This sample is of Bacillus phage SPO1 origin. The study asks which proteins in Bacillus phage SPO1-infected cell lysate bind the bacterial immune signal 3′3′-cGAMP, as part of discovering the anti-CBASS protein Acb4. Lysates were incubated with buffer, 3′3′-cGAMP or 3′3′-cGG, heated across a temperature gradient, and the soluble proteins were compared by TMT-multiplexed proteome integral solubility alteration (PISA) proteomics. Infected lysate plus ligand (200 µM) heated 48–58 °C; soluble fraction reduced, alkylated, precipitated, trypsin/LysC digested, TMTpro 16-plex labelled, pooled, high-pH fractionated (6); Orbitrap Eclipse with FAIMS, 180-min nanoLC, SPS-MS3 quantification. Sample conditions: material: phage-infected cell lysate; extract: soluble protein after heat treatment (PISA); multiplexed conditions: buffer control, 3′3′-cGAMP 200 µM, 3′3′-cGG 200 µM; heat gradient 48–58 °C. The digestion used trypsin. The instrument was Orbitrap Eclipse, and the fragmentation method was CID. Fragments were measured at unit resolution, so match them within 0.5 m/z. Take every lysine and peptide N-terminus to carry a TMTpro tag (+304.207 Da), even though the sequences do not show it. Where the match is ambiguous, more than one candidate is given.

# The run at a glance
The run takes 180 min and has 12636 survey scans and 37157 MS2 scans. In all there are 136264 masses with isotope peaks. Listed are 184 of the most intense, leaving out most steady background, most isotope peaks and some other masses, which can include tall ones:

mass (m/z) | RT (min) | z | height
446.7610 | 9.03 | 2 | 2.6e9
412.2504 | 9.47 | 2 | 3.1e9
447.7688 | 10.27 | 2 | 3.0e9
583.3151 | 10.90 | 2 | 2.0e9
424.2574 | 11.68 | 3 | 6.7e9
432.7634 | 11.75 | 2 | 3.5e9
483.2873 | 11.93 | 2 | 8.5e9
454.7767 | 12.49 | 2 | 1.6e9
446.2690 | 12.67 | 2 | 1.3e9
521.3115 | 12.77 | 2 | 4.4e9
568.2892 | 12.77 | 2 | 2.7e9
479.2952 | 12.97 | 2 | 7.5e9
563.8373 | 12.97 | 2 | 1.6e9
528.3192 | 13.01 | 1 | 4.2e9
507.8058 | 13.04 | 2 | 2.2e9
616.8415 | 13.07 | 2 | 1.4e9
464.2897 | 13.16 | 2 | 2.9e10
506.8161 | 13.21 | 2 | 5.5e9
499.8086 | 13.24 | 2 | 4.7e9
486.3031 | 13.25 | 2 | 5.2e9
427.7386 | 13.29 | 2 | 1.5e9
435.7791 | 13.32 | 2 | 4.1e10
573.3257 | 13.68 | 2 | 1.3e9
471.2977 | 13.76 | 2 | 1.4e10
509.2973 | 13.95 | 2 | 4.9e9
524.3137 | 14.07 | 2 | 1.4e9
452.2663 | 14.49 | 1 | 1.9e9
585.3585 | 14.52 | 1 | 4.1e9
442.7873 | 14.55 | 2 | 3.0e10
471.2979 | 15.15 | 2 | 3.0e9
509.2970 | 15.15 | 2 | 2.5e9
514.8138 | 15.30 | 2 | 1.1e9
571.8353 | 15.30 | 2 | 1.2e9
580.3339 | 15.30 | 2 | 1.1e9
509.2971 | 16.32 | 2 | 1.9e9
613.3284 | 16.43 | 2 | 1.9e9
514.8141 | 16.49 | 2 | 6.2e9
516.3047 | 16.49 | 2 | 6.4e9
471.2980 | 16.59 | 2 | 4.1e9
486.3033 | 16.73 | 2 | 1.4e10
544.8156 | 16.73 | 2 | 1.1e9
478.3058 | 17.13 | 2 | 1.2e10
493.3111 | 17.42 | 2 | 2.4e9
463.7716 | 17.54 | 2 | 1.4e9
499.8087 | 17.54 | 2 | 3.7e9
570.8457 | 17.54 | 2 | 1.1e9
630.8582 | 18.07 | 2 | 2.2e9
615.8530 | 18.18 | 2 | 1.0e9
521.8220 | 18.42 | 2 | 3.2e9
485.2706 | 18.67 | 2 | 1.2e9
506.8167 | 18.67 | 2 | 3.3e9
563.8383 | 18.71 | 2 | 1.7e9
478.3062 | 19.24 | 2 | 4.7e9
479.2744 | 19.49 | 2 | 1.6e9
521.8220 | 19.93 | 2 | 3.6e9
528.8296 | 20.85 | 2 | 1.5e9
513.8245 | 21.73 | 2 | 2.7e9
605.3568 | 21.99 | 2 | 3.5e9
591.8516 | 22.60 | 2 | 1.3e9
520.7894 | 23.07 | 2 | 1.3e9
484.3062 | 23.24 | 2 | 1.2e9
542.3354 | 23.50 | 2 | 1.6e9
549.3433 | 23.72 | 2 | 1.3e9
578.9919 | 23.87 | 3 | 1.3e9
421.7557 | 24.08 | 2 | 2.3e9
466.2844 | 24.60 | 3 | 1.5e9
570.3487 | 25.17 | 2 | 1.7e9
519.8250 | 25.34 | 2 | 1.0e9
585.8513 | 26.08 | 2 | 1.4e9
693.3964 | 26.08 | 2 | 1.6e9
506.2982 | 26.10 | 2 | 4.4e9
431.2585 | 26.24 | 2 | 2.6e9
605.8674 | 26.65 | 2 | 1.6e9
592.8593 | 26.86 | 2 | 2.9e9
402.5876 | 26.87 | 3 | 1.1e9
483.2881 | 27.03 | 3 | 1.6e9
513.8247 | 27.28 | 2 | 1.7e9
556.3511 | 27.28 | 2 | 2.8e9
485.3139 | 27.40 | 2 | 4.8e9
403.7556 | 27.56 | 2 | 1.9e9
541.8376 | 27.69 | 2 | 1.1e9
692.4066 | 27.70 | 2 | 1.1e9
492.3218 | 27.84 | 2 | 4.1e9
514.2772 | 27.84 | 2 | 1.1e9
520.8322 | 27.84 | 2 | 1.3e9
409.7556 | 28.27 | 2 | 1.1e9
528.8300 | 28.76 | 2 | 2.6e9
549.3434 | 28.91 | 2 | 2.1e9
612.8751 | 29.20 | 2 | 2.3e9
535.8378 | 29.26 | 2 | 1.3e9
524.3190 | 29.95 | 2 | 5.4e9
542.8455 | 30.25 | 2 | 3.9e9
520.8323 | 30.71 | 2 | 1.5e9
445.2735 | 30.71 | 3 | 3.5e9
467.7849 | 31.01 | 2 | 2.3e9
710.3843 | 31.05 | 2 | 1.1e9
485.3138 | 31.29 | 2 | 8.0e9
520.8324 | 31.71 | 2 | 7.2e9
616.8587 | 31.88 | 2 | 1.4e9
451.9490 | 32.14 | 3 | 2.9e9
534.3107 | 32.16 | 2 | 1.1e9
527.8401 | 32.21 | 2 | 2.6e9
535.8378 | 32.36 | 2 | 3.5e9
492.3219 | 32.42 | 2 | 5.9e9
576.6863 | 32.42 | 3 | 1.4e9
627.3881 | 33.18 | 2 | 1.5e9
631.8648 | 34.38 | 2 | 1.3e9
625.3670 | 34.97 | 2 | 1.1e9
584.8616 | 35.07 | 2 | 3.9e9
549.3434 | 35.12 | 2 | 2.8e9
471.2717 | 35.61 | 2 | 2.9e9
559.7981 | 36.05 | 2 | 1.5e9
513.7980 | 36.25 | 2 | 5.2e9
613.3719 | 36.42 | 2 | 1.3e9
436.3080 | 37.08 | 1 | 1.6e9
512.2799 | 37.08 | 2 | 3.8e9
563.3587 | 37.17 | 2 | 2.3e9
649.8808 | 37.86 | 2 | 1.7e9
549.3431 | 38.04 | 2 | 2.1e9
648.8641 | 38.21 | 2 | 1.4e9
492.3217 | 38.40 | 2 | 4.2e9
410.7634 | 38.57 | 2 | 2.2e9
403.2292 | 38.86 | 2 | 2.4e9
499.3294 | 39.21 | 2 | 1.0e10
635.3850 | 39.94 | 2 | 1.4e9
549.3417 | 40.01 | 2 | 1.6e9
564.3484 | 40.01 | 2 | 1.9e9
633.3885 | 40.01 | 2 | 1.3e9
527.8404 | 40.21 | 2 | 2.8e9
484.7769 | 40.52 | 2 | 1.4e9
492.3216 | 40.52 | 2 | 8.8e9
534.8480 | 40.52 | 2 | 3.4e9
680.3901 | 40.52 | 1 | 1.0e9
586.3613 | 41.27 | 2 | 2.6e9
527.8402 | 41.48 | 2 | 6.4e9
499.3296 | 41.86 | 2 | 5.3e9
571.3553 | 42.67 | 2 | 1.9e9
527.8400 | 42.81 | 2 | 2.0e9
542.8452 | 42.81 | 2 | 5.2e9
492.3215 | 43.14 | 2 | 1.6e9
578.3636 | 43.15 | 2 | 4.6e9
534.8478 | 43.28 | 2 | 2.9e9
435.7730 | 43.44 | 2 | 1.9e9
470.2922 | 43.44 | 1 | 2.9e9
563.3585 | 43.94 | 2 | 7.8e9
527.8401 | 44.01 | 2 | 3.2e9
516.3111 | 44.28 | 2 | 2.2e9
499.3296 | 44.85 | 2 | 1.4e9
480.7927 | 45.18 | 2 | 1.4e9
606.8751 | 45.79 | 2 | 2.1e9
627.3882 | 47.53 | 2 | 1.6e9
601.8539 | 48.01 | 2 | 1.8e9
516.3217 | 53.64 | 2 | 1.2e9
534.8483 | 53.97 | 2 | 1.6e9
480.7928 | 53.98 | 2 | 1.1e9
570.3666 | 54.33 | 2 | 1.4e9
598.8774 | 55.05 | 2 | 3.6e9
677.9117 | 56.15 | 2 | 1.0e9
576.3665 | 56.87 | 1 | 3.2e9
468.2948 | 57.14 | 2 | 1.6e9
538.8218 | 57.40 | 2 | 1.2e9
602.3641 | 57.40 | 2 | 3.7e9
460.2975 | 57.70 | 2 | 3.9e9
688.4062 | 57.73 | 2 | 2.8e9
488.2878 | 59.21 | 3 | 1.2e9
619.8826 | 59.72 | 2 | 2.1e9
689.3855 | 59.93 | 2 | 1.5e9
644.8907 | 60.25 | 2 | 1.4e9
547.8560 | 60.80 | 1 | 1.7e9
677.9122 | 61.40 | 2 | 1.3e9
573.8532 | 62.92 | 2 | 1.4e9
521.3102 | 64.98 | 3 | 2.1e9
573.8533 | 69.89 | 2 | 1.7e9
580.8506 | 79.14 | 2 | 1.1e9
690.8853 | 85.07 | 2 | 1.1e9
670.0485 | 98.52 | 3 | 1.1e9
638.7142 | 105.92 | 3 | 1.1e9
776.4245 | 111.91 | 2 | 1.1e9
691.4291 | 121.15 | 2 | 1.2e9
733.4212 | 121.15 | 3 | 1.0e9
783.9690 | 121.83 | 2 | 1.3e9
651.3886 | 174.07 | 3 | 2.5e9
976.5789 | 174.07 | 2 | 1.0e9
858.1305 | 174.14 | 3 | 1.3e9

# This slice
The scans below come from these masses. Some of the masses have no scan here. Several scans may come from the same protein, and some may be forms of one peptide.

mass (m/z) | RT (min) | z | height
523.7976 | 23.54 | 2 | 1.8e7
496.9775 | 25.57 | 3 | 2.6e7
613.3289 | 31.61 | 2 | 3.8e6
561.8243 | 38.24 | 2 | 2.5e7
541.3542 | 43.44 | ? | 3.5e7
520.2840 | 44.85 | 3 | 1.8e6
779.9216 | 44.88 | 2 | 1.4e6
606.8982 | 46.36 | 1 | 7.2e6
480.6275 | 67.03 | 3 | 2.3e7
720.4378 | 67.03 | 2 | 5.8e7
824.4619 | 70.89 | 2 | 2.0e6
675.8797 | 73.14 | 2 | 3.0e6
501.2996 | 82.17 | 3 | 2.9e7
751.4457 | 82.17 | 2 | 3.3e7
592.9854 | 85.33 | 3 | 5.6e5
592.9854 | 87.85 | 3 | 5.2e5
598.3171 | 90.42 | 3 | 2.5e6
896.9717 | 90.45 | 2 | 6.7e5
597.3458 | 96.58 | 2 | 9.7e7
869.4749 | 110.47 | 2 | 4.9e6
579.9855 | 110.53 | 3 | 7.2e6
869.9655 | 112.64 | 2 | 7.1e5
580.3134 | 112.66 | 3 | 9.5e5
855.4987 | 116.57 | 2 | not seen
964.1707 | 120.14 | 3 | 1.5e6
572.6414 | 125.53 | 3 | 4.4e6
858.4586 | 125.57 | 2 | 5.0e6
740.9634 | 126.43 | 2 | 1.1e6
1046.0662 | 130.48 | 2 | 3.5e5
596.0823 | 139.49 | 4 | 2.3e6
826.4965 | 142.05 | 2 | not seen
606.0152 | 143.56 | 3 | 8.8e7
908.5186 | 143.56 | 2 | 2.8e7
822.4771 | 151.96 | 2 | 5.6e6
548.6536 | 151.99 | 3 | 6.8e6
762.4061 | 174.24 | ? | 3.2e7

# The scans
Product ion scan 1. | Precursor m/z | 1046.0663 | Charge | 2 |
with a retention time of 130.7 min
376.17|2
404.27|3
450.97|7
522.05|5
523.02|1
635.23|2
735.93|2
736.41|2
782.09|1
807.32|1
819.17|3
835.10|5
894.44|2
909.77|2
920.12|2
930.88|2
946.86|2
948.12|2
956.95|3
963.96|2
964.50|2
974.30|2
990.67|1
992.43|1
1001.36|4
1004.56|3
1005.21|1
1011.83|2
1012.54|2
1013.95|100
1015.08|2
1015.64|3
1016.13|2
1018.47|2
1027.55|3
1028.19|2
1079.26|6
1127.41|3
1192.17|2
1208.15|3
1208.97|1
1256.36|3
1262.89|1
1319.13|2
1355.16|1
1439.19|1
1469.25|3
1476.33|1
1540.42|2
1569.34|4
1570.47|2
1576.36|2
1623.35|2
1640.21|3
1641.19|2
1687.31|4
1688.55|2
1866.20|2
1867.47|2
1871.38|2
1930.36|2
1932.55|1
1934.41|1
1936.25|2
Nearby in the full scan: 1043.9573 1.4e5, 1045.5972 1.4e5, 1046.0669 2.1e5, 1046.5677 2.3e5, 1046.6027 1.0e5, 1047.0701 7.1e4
Peak identities: [(450.97, "y1 +K"), (522.05, "y2 +A"), (635.23, "y3 +I"), (1012.54, "y6 +EM[Oxidation]T"), (1127.41, "y7 +D"), (1256.36, "y8 +E"), (1540.42, "y11 +ANV"), (835.10, "b5"), (1079.26, "b7 +ED"), (1208.15, "b8 +E"), (1569.34, "b11 +M[Oxidation]TI"), (376.17, "a1"), (1208.97, "b8 isotope"), (1570.47, "b11 isotope")]
Possible identities:
1. VFANVEDEM[Oxidation]TIAK (0.99)

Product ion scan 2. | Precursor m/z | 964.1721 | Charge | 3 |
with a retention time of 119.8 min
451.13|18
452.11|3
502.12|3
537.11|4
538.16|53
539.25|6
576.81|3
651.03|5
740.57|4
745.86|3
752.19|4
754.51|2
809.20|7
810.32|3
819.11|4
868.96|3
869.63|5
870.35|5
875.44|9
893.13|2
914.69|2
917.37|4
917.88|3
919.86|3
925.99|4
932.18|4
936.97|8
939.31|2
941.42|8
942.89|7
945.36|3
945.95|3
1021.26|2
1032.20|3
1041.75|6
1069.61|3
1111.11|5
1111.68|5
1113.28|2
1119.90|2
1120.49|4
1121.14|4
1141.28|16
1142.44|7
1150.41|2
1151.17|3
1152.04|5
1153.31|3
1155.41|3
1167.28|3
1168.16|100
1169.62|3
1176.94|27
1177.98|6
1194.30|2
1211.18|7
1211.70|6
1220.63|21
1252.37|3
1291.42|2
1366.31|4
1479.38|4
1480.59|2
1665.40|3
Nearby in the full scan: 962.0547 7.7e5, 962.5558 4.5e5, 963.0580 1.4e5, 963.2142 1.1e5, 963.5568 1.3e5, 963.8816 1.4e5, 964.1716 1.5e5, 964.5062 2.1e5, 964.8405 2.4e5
Peak identities: [(451.13, "y1 +K"), (538.16, "y2 +S"), (752.19, "y4 +TI"), (809.20, "y5 +G"), (875.44, "y14++"), (1141.28, "b7"), (1176.94, "b19++"), (1220.63, "b20++ +S"), (1168.16, "b19-H2O++"), (452.11, "y1 isotope"), (539.25, "y2 isotope"), (810.32, "y5 isotope"), (1142.44, "b7 isotope")]
Possible identities:
1. AIEQM[Oxidation]TM[Oxidation]PQLGESVTEGTISK (0.99)

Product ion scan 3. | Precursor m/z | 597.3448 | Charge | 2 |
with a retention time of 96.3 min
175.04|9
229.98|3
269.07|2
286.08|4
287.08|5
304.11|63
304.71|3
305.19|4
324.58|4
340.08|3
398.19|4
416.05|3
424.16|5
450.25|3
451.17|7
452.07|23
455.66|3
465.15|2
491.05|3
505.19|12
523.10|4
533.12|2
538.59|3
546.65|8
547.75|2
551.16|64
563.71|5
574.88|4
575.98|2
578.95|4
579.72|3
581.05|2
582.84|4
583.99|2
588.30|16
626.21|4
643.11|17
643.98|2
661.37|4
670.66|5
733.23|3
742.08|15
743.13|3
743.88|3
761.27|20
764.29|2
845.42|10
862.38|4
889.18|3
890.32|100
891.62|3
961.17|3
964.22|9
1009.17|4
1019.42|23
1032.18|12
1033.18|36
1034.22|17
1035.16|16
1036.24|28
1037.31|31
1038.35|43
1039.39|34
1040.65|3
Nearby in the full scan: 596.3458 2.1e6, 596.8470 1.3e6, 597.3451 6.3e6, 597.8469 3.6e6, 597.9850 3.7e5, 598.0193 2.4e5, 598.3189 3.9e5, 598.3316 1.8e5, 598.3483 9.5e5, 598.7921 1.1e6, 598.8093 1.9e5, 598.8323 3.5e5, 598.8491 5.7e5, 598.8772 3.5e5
Peak identities: [(175.04, "y1 +R"), (304.11, "y2 +E"), (643.11, "y5 +PIE"), (742.08, "y6 +V"), (452.07, "b1 +F"), (551.16, "b2 +V"), (761.27, "b4 +PI"), (890.32, "b5 +E"), (1019.42, "b6 +E"), (416.05, "y3-NH3"), (626.21, "y5-NH3"), (533.12, "b2-H2O"), (424.16, "a1"), (523.10, "a2"), (862.38, "a5"), (588.30, "prec-H2O++"), (643.98, "y5 isotope"), (743.13, "y6 isotope")]
Possible identities:
1. FVPIEER (0.99)

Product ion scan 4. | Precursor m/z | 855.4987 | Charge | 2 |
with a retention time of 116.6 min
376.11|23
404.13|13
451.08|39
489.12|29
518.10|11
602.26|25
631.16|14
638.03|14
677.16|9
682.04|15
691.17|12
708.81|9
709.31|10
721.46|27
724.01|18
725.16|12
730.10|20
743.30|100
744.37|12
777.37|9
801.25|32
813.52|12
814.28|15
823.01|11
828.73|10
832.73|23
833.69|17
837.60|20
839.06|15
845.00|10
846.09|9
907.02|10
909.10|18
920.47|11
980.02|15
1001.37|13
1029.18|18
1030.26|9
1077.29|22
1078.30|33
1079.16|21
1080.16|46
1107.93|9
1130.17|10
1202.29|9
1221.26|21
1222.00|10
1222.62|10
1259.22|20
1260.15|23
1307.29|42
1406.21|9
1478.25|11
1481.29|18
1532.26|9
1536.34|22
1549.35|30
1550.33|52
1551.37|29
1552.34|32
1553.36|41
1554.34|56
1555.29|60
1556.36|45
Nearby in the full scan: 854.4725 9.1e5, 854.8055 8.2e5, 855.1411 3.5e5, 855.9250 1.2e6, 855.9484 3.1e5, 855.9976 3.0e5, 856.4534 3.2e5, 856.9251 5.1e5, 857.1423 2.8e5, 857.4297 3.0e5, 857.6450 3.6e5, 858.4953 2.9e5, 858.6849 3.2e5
Peak identities: [(451.08, "y1 +K"), (709.31, "y3 +EE"), (909.10, "y5 +AE"), (1221.26, "y8 +LQA"), (376.11, "b1 +A"), (489.12, "b2 +I"), (602.26, "b3 +L"), (730.10, "b4 +Q"), (801.25, "b5 +A"), (1001.37, "b7 +AE"), (691.17, "y3-H2O")]
Possible identities:
1. AILQAAEEEK (0.70)

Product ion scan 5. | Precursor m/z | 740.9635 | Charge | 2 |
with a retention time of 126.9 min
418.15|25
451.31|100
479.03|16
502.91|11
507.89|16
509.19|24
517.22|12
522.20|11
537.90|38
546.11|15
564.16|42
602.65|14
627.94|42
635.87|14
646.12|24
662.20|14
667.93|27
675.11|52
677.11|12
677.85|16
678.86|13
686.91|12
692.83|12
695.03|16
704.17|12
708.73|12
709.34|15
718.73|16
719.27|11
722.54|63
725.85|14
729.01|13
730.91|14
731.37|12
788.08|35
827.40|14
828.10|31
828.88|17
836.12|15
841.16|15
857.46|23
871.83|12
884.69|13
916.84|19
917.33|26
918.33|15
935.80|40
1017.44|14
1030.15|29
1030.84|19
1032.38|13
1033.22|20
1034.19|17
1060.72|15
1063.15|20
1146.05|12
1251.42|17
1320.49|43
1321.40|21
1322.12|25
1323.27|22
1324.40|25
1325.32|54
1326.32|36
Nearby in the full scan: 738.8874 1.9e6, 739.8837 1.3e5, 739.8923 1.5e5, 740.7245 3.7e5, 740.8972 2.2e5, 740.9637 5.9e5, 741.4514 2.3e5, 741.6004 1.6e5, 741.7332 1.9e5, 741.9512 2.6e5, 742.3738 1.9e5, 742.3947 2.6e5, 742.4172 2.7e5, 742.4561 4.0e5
Peak identities: [(451.31, "y1 +K"), (564.16, "y2 +I"), (418.15, "b1 +L"), (546.11, "b2 +Q"), (675.11, "b3 +E"), (788.08, "b4 +I"), (917.33, "b5 +E"), (918.33, "b5 isotope")]
Possible identities:
1. LQEIEIK (0.95)

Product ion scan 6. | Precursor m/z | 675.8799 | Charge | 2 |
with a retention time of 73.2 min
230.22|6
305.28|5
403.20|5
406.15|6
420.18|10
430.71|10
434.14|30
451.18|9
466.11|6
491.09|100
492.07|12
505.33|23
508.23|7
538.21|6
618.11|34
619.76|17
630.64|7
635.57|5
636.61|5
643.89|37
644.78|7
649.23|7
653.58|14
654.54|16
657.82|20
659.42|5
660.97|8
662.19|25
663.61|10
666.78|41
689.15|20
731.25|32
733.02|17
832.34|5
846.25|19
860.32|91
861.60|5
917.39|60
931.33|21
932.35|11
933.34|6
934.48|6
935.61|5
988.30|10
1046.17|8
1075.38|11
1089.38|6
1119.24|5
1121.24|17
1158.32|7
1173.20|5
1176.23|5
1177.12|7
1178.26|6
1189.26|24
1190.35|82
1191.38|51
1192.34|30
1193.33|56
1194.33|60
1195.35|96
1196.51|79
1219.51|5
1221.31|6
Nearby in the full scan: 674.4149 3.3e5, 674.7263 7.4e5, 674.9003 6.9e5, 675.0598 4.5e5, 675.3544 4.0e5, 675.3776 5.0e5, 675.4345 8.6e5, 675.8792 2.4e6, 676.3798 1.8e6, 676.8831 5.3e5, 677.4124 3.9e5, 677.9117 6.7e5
Peak identities: [(420.18, "y4"), (491.09, "y5 +A"), (733.02, "y7 +LE"), (846.25, "y8 +L"), (917.39, "y9 +A"), (434.14, "b1 +E"), (505.33, "b2 +A"), (618.11, "b3 +L"), (731.25, "b4 +L"), (860.32, "b5 +E"), (931.33, "b6 +A"), (988.30, "b7 +G"), (1075.38, "b8 +S"), (1158.32, "b9-H2O"), (406.15, "a1"), (832.34, "a5"), (666.78, "prec-H2O++"), (492.07, "y5 isotope"), (932.35, "b6 isotope")]
Possible identities:
1. EALLEAGSTR (0.99)

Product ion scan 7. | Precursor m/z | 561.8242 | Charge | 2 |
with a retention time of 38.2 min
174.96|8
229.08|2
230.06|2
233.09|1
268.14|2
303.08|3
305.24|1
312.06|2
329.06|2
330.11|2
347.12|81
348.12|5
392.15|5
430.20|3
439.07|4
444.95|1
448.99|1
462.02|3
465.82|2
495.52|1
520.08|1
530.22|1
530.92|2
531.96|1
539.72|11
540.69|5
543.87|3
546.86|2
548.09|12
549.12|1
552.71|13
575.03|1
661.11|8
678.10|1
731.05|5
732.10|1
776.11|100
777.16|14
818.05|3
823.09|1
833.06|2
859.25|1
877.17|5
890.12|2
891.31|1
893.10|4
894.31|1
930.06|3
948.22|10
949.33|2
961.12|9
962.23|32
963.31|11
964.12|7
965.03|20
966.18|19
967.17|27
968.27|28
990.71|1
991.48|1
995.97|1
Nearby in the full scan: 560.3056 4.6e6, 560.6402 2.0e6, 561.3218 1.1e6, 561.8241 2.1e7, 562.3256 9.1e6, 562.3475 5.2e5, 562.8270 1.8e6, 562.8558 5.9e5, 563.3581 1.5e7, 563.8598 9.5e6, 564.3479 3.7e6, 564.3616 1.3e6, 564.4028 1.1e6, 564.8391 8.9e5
Peak identities: [(174.96, "y1 +R"), (347.12, "y3 +TA"), (462.02, "y4 +D"), (731.05, "y7 +GVL"), (392.15, "b1 +S"), (548.09, "b3 +GV"), (661.11, "b4 +L"), (776.11, "b5 +D"), (877.17, "b6 +T"), (948.22, "b7 +A"), (552.71, "prec-H2O++"), (549.12, "b3 isotope"), (732.10, "y7 isotope"), (777.16, "b5 isotope"), (949.33, "b7 isotope")]
Possible identities:
1. SGVLDTAR (0.99)

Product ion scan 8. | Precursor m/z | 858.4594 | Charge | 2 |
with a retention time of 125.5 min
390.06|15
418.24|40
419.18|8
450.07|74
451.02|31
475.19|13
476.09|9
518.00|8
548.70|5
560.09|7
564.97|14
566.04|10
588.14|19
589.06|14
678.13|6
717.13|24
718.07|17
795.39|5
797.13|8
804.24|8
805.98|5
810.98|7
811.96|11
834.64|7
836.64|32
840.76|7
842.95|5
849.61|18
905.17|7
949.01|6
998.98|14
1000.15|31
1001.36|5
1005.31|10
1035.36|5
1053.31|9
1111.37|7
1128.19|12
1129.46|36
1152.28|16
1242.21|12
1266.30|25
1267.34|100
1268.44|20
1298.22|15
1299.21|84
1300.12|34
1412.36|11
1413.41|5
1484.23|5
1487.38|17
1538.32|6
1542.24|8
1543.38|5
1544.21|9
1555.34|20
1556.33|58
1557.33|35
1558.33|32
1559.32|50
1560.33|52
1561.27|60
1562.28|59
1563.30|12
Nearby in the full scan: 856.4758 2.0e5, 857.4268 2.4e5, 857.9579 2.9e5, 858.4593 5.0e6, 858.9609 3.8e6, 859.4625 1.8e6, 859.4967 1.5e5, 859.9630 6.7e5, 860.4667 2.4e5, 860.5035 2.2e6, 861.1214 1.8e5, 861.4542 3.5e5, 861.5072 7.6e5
Peak identities: [(450.07, "y4"), (564.97, "y5 +D"), (810.98, "y7 +FV"), (1128.19, "y10 +EST"), (1298.22, "y12 +GI"), (418.24, "b1 +L"), (475.19, "b2 +G"), (588.14, "b3 +I"), (717.13, "b4 +E"), (804.24, "b5 +S"), (905.17, "b6 +T"), (1266.30, "b9 +FVD"), (1111.37, "y10-NH3"), (1035.36, "b7-NH3"), (390.06, "a1"), (560.09, "a3"), (419.18, "b1 isotope")]
Possible identities:
1. LGIESTFVDTSSR (0.99)

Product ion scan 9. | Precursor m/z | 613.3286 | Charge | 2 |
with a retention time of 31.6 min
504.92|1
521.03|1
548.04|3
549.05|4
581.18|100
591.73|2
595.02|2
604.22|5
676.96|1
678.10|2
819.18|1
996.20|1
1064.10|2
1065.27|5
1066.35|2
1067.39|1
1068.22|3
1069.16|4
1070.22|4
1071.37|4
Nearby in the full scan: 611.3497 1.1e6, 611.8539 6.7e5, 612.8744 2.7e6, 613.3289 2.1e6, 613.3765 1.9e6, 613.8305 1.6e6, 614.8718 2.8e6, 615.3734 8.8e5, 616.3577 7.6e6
Peak identities: none made
Possible identities: no reliable match

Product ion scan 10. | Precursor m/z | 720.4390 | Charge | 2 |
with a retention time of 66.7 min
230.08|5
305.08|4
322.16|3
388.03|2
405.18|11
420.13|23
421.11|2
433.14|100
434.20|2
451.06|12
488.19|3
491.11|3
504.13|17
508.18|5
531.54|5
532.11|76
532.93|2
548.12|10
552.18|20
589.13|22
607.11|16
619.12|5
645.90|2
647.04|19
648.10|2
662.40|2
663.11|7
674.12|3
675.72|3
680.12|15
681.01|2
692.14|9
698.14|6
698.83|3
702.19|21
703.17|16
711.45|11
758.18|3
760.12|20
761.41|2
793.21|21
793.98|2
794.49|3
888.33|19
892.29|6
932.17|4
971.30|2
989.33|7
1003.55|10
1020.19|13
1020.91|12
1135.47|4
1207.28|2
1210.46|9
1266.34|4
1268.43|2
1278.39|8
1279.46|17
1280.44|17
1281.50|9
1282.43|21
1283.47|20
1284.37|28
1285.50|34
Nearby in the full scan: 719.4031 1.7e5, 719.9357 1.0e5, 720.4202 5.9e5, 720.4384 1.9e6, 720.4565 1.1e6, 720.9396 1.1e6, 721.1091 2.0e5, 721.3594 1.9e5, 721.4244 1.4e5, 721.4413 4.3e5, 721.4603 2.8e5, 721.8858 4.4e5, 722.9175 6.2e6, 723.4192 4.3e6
Peak identities: [(451.06, "y1 +K"), (552.18, "y2 +T"), (680.12, "y3 +Q"), (793.21, "y4 +L"), (892.29, "y5 +V"), (1020.19, "y6 +Q"), (420.13, "b1 +D"), (548.12, "b2 +Q"), (647.04, "b3 +V"), (760.12, "b4 +L"), (888.33, "b5 +Q"), (989.33, "b6 +T"), (433.14, "y1-H2O"), (663.11, "y3-NH3"), (971.30, "b6-H2O"), (619.12, "a3"), (711.45, "prec-H2O++"), (421.11, "b1 isotope"), (434.20, "y1-H2O isotope"), (648.10, "b3 isotope"), (681.01, "y3 isotope")]
Possible identities:
1. DQVLQTK (0.99)

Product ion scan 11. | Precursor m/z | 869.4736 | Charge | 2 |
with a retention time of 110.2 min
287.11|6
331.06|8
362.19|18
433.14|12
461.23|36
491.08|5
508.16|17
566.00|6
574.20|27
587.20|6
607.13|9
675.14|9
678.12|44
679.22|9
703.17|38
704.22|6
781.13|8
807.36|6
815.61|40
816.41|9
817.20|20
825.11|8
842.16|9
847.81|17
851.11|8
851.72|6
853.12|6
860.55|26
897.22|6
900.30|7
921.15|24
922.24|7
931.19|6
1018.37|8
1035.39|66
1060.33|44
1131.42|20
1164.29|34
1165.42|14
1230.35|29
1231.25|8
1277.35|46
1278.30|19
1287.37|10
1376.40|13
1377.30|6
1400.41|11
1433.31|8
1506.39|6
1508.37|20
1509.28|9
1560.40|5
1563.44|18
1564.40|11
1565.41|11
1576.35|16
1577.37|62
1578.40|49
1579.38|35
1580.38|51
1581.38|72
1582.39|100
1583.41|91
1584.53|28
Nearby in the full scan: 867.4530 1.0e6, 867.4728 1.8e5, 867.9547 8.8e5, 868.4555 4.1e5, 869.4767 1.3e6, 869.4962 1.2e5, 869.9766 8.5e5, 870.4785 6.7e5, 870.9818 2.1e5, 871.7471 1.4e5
Peak identities: [(508.16, "y4"), (607.13, "y5 +V"), (678.12, "y6 +A"), (807.36, "y7 +E"), (921.15, "y9 +GG"), (1035.39, "y10 +N"), (1164.29, "y11 +E"), (1277.35, "y12 +L"), (1376.40, "y13 +V"), (362.19, "b1 +G"), (574.20, "b3 +VL"), (703.17, "b4 +E"), (817.20, "b5 +N"), (931.19, "b7 +GG"), (1060.33, "b8 +E"), (1131.42, "b9 +A"), (1230.35, "b10 +V"), (1287.37, "b11 +G"), (1400.41, "b12 +L"), (1563.44, "b13 +Y"), (491.08, "y4-NH3"), (1018.37, "y10-NH3"), (675.14, "a4"), (461.23, "b2 or y9++"), (860.55, "prec-H2O++"), (679.22, "y6 isotope"), (704.22, "b4 isotope"), (922.24, "y9 isotope"), (1165.42, "y11 isotope"), (1231.25, "b10 isotope"), (1278.30, "y12 isotope"), (1377.30, "y13 isotope"), (1564.40, "b13 isotope")]
Possible identities:
1. GVLENGGEAVGLYR (0.99)

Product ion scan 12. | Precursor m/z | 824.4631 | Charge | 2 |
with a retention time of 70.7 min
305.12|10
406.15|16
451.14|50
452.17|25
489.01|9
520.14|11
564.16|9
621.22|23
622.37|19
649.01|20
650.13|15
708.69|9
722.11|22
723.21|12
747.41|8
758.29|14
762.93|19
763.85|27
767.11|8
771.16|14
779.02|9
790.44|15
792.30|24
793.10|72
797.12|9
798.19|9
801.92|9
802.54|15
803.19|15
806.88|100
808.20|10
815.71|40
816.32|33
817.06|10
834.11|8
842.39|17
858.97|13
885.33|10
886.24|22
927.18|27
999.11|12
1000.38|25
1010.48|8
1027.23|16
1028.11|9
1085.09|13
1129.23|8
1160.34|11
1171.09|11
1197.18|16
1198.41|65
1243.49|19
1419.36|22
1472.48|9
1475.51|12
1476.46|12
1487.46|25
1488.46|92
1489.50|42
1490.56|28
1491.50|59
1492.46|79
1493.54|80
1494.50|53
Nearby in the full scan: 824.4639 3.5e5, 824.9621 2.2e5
Peak identities: [(451.14, "y1 +K"), (564.16, "y2 +L"), (722.11, "y4 +TG"), (885.33, "y5 +Y"), (406.15, "b1 +T"), (520.14, "b2 +N"), (649.01, "b3 +E"), (1027.23, "b6 +NYT"), (621.22, "y3 or a3"), (815.71, "prec-H2O++"), (816.32, "prec-NH3++"), (723.21, "y4 isotope"), (1028.11, "b6 isotope")]
Possible identities:
1. TNENYTGLK (0.90)

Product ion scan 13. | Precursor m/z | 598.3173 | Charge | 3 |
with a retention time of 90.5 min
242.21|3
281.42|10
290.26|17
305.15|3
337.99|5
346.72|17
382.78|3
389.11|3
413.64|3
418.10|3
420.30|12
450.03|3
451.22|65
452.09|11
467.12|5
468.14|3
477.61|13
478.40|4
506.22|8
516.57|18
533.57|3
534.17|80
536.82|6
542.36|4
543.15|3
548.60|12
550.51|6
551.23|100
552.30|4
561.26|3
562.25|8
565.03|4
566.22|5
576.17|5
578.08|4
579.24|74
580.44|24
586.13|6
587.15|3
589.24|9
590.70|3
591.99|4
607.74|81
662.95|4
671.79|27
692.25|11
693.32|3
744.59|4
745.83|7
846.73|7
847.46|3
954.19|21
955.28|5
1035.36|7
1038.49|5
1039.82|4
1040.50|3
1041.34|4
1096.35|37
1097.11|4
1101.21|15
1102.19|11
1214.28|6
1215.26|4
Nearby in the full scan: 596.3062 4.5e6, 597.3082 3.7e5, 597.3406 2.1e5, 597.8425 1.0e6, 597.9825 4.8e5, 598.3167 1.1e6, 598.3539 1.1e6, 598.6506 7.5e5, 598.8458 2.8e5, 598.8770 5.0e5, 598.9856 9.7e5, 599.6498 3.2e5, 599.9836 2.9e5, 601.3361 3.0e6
Peak identities: [(451.22, "y1 +K"), (579.24, "y2 +Q"), (290.26, "y2++"), (692.25, "y3 +L"), (346.72, "y3++"), (420.30, "y4++ +F"), (413.64, "b4++"), (954.19, "b5 +Q"), (477.61, "b5++"), (1101.21, "b6 +F"), (551.23, "b6++"), (607.74, "b7++ +L"), (671.79, "b8++ +Q"), (561.26, "y2-H2O"), (452.09, "y1 isotope"), (693.32, "y3 isotope"), (955.28, "b5 isotope"), (1102.19, "b6 isotope")]
Possible identities:
1. M[Dioxidation]ENDQFLQK (0.90)

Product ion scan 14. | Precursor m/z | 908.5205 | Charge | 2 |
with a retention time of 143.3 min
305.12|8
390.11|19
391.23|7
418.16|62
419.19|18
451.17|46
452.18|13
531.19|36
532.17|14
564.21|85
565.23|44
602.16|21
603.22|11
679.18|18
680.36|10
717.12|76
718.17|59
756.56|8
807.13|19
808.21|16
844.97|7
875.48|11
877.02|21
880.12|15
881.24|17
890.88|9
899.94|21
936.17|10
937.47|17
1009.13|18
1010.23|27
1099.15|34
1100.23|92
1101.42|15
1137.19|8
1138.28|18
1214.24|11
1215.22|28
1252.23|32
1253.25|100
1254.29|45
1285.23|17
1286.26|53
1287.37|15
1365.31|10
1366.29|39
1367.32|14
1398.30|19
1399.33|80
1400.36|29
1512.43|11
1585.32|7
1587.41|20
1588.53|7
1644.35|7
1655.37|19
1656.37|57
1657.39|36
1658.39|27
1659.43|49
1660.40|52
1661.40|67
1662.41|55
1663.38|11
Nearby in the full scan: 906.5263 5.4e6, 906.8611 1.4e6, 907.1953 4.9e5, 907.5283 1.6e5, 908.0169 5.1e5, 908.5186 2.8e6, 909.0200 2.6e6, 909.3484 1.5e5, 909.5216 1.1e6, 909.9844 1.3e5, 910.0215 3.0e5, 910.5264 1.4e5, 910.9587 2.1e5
Peak identities: [(451.17, "y1 +K"), (564.21, "y2 +L"), (679.18, "y3 +D"), (418.16, "b1 +I"), (531.19, "b2 +I"), (602.16, "b3 +A"), (390.11, "a1"), (419.19, "b1 isotope"), (452.18, "y1 isotope"), (532.17, "b2 isotope")]
Possible identities:
1. IIADYEQDLK (0.99)

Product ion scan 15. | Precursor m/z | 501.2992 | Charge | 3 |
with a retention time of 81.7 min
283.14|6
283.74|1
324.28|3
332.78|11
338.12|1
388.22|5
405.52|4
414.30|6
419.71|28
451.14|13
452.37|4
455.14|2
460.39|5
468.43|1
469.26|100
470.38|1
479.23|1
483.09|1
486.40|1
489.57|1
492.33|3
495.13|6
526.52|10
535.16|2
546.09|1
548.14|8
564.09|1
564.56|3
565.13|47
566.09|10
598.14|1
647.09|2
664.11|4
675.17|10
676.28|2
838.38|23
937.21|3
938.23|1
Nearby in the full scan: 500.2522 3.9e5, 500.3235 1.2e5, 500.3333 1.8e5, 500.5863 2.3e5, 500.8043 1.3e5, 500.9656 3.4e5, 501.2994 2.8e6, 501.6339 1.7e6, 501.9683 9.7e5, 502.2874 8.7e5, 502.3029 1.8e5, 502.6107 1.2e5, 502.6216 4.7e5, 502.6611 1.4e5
Peak identities: [(451.14, "y1 +K"), (565.13, "y2 +N"), (283.14, "y2++"), (664.11, "y3 +V"), (332.78, "y3++"), (414.30, "y4++ +Y"), (675.17, "b4"), (838.38, "b5 +Y"), (419.71, "b5++"), (937.21, "b6 +V"), (469.26, "b6++"), (526.52, "b7++ +N"), (548.14, "y2-NH3"), (495.13, "prec-H2O+++"), (566.09, "y2 isotope"), (676.28, "b4 isotope"), (938.23, "b6 isotope")]
Possible identities:
1. VAAEYVNK (0.99)

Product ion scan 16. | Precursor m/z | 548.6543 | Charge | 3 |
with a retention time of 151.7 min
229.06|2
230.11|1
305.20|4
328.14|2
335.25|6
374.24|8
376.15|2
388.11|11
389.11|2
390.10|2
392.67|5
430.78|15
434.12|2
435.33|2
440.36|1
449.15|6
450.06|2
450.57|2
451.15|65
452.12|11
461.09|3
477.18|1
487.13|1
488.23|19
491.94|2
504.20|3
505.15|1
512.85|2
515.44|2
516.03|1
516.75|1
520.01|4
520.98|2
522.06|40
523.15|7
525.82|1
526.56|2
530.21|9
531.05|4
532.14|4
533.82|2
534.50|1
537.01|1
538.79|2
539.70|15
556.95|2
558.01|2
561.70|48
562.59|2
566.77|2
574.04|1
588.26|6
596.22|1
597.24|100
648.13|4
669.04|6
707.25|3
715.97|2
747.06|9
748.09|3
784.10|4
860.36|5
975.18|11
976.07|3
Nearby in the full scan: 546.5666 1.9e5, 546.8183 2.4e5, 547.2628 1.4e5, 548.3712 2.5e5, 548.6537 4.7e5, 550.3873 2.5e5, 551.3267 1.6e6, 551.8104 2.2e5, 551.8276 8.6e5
Peak identities: [(451.15, "y1 +K"), (522.06, "y2 +A"), (669.04, "y3 +F"), (784.10, "y4 +D"), (392.67, "y4++"), (449.15, "y5++ +L"), (648.13, "b3 +EDV"), (747.06, "b4 +V"), (374.24, "b4++"), (860.36, "b5 +L"), (430.78, "b5++"), (975.18, "b6 +D"), (488.23, "b6++"), (561.70, "b7++ +F"), (597.24, "b8++ +A"), (539.70, "y7-NH3++ or y7-H2O++"), (452.12, "y1 isotope"), (523.15, "y2 isotope"), (748.09, "b4 isotope"), (976.07, "b6 isotope")]
Possible identities:
1. EDVVLDFAK (0.99)

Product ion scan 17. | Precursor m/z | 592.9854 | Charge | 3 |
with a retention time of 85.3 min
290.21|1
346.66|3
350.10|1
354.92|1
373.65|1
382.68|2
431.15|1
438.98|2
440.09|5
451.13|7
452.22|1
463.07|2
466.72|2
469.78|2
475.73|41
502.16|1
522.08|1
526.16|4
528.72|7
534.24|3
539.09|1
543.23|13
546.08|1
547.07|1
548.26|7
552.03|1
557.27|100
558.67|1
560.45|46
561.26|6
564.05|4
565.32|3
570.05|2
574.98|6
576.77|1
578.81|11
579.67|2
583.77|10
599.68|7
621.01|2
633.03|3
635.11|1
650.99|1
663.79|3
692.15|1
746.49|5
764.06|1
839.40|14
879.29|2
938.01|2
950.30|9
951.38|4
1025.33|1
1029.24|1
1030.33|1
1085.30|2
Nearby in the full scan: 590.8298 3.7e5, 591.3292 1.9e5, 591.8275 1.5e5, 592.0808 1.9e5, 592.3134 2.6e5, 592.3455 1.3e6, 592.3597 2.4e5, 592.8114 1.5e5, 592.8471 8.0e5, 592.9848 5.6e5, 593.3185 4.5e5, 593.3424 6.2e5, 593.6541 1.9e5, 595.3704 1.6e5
Against scan 13, the neutral mass is about 16.00 Da lighter. Shared peaks include scan 13's y1 and y3++. Moved by the same mass, divided by the ion's charge: scan 13's b6++ to 543.23, b7++ to 599.68.
Peak identities: [(451.13, "y1 +K"), (346.66, "y3++ +LQ"), (839.40, "y4 +F"), (543.23, "b6++"), (599.68, "b7++ +L"), (534.24, "b6-H2O++")]
Possible identities:
1. M[Oxidation]ENDQFLQK (0.98)

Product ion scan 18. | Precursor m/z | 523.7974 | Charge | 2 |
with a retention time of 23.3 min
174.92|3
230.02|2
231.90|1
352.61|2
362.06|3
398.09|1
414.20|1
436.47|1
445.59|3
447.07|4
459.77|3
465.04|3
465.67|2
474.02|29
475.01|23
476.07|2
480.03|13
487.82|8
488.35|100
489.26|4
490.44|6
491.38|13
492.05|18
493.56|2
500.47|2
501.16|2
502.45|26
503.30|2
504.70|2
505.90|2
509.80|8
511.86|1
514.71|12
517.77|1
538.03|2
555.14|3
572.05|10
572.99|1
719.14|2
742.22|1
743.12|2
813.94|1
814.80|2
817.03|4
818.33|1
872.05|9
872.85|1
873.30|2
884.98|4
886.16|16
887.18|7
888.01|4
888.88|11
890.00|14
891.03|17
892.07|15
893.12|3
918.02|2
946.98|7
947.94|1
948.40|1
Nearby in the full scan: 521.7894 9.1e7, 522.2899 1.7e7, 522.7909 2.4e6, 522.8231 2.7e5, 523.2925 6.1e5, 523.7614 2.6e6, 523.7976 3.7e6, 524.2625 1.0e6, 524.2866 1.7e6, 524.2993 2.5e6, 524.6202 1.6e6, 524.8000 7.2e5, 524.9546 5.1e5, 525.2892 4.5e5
Peak identities: [(174.92, "y1 +R"), (362.06, "b1 +G"), (743.12, "b5"), (872.05, "b6 +E"), (447.07, "a2"), (475.01, "y4 or b2"), (572.05, "y5 or b3"), (514.71, "prec-H2O++"), (872.85, "b6 isotope")]
Possible identities:
1. GIPGNER (0.90)

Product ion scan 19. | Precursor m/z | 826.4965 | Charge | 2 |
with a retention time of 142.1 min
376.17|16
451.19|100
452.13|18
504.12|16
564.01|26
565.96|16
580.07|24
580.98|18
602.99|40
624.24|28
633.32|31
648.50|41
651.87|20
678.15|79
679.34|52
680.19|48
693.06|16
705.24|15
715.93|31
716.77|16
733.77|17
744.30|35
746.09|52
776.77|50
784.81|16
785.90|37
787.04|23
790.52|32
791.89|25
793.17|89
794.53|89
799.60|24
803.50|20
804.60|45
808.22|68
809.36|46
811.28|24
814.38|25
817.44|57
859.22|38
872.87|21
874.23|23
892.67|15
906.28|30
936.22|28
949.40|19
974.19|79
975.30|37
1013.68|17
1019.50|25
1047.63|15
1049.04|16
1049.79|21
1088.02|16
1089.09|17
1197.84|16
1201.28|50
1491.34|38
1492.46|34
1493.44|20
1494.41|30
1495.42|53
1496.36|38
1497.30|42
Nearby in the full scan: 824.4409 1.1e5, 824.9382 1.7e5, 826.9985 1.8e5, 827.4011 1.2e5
Peak identities: [(451.19, "y1 +K"), (564.01, "y2 +L"), (678.15, "y3 +N"), (793.17, "y4 +N[Deamidated]"), (906.28, "y5 +I"), (1019.50, "y6 +L"), (376.17, "b1 +A"), (504.12, "b2 +Q"), (633.32, "b3 +E"), (746.09, "b4 +L"), (859.22, "b5 +I"), (974.19, "b6 +N[Deamidated]"), (1201.28, "b8 +NL"), (817.44, "prec-H2O++"), (452.13, "y1 isotope"), (975.30, "b6 isotope")]
Possible identities:
1. AQELIN[Deamidated]NLK (0.95)

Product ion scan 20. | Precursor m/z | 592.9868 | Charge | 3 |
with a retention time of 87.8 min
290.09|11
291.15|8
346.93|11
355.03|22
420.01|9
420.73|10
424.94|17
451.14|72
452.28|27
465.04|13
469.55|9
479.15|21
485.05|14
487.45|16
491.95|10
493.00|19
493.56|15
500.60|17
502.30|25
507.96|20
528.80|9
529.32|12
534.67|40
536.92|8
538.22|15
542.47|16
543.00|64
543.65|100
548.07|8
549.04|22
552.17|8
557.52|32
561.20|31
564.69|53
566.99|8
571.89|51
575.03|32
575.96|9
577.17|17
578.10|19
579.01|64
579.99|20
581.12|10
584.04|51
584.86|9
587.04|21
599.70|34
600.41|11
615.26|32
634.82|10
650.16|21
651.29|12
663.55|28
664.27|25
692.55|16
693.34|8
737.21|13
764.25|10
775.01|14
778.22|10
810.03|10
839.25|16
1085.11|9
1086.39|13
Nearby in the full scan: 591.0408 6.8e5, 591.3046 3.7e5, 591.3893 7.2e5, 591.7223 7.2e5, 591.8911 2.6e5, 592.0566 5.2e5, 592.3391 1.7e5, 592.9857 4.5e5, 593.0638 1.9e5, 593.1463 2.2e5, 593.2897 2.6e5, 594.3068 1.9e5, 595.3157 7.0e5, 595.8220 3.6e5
Same precursor as scan 17, but 3 min later. Shared peaks include that scan's b6++, b7++, y1 and y4.
Peak identities: [(451.14, "y1 +K"), (579.01, "y2 +Q"), (290.09, "y2++"), (839.25, "y4 +FL"), (420.01, "y4++"), (810.03, "b4"), (469.55, "b5++ +Q"), (543.65, "b6++ +F"), (599.70, "b7++ +L"), (561.20, "y2-H2O"), (663.55, "y8++ or b8++"), (587.04, "prec-H2O+++"), (452.28, "y1 isotope"), (579.99, "y2 isotope")]
Possible identities:
1. M[Oxidation]ENDQFLQK (0.99)

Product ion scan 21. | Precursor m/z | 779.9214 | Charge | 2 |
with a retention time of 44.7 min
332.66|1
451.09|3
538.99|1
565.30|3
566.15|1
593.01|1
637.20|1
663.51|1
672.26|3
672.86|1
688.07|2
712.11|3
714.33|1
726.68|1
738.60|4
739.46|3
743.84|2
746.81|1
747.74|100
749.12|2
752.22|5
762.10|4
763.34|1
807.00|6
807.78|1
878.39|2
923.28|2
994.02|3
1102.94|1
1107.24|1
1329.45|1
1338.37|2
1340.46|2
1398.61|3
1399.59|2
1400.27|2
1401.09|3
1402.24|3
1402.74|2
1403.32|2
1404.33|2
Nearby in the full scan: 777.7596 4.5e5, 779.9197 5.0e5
Peak identities: [(451.09, "y1 +K"), (565.30, "y2 +N"), (752.22, "b4")]
Possible identities:
1. M[Oxidation]NADLENK (0.90)

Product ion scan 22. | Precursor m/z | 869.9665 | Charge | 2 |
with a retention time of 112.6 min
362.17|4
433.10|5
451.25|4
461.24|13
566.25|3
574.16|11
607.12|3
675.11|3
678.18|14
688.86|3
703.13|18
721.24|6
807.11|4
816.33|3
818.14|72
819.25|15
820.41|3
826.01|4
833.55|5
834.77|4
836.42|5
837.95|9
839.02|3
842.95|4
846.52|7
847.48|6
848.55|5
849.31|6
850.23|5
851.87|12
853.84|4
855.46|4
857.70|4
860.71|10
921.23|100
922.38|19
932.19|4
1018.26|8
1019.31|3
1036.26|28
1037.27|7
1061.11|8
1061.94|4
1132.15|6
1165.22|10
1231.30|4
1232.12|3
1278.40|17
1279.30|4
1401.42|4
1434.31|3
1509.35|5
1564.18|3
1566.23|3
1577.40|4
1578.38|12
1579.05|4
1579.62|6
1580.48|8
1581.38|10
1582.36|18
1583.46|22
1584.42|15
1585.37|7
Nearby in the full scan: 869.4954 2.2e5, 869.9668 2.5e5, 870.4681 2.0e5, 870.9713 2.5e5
Relative to scan 11, this peptide measures about 0.99 Da heavier. The peaks in common include that scan's b3, b4, y5, y6, y7 and y9.
Peak identities: [(607.12, "y5"), (678.18, "y6 +A"), (807.11, "y7 +E"), (921.23, "y9 +GG"), (1036.26, "y10 +N[Deamidated]"), (1165.22, "y11 +E"), (1278.40, "y12 +L"), (574.16, "b3 +GVL"), (703.13, "b4 +E"), (818.14, "b5 +N[Deamidated]"), (932.19, "b7 +GG"), (1231.30, "b10 +EAV"), (1401.42, "b12 +GL"), (1018.26, "y10-H2O"), (675.11, "a4"), (461.24, "y9++ or b2"), (860.71, "prec-H2O++"), (819.25, "b5 isotope"), (922.38, "y9 isotope"), (1037.27, "y10 isotope"), (1232.12, "b10 isotope"), (1279.30, "y12 isotope")]
Possible identities:
1. GVLEN[Deamidated]GGEAVGLYR (0.98)

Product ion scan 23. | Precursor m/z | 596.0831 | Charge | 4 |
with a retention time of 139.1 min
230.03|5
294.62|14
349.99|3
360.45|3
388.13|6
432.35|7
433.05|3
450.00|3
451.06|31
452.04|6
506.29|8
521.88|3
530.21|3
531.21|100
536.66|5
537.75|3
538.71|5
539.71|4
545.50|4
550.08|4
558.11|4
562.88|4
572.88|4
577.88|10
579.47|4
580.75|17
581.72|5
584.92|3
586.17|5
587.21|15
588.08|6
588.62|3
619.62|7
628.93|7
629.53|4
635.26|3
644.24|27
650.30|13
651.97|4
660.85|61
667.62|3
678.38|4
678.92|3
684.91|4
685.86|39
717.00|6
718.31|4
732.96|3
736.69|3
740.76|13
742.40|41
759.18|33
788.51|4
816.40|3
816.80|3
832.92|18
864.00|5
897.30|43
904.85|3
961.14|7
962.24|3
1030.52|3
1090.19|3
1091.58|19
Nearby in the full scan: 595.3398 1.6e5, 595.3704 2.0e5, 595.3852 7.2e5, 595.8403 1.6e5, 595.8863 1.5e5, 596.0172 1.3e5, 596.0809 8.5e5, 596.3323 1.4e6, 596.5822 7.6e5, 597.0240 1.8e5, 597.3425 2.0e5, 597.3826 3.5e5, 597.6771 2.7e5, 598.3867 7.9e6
Peak identities: [(451.06, "y1 +K"), (294.62, "y2++ +H"), (660.85, "y8++"), (718.31, "y9++ +D"), (531.21, "b7++"), (685.86, "b10++ +PVL"), (759.18, "b11++ +F"), (832.92, "b12++ +F"), (897.30, "b13++ +E"), (644.24, "b14+++ +H"), (452.04, "y1 isotope")]
Possible identities:
1. AAVRDEDPVLFFEHK (0.99)

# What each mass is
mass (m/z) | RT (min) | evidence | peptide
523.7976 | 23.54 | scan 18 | GIPGNER
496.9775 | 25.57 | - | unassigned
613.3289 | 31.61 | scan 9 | unassigned
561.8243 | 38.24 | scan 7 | SGVLDTAR
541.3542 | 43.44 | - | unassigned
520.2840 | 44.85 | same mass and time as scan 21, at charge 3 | M[Oxidation]NADLENK
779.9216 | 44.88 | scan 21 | M[Oxidation]NADLENK
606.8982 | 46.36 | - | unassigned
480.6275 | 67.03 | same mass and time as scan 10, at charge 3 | DQVLQTK
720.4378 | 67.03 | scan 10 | DQVLQTK
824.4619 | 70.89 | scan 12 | TNENYTGLK
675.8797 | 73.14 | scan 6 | EALLEAGSTR
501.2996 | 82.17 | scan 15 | VAAEYVNK
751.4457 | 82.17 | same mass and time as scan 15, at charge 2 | VAAEYVNK
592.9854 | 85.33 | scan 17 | M[Oxidation]ENDQFLQK
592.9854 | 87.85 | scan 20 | M[Oxidation]ENDQFLQK
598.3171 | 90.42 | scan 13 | M[Dioxidation]ENDQFLQK
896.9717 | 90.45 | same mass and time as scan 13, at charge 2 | M[Dioxidation]ENDQFLQK
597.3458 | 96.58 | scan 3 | FVPIEER
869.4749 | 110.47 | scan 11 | GVLENGGEAVGLYR
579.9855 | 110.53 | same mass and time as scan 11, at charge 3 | GVLENGGEAVGLYR
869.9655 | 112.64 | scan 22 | GVLEN[Deamidated]GGEAVGLYR
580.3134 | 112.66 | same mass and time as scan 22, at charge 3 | GVLEN[Deamidated]GGEAVGLYR
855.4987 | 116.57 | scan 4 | AILQAAEEEK (uncertain)
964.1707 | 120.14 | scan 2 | AIEQM[Oxidation]TM[Oxidation]PQLGESVTEGTISK
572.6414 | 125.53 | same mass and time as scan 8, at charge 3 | LGIESTFVDTSSR
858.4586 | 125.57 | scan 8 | LGIESTFVDTSSR
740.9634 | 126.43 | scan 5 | LQEIEIK
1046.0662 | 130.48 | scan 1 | VFANVEDEM[Oxidation]TIAK
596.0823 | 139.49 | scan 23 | AAVRDEDPVLFFEHK
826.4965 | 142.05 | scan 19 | AQELIN[Deamidated]NLK
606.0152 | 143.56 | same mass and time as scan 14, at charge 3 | IIADYEQDLK
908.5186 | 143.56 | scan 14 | IIADYEQDLK
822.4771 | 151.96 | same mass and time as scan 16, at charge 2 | EDVVLDFAK
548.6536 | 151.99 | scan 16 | EDVVLDFAK
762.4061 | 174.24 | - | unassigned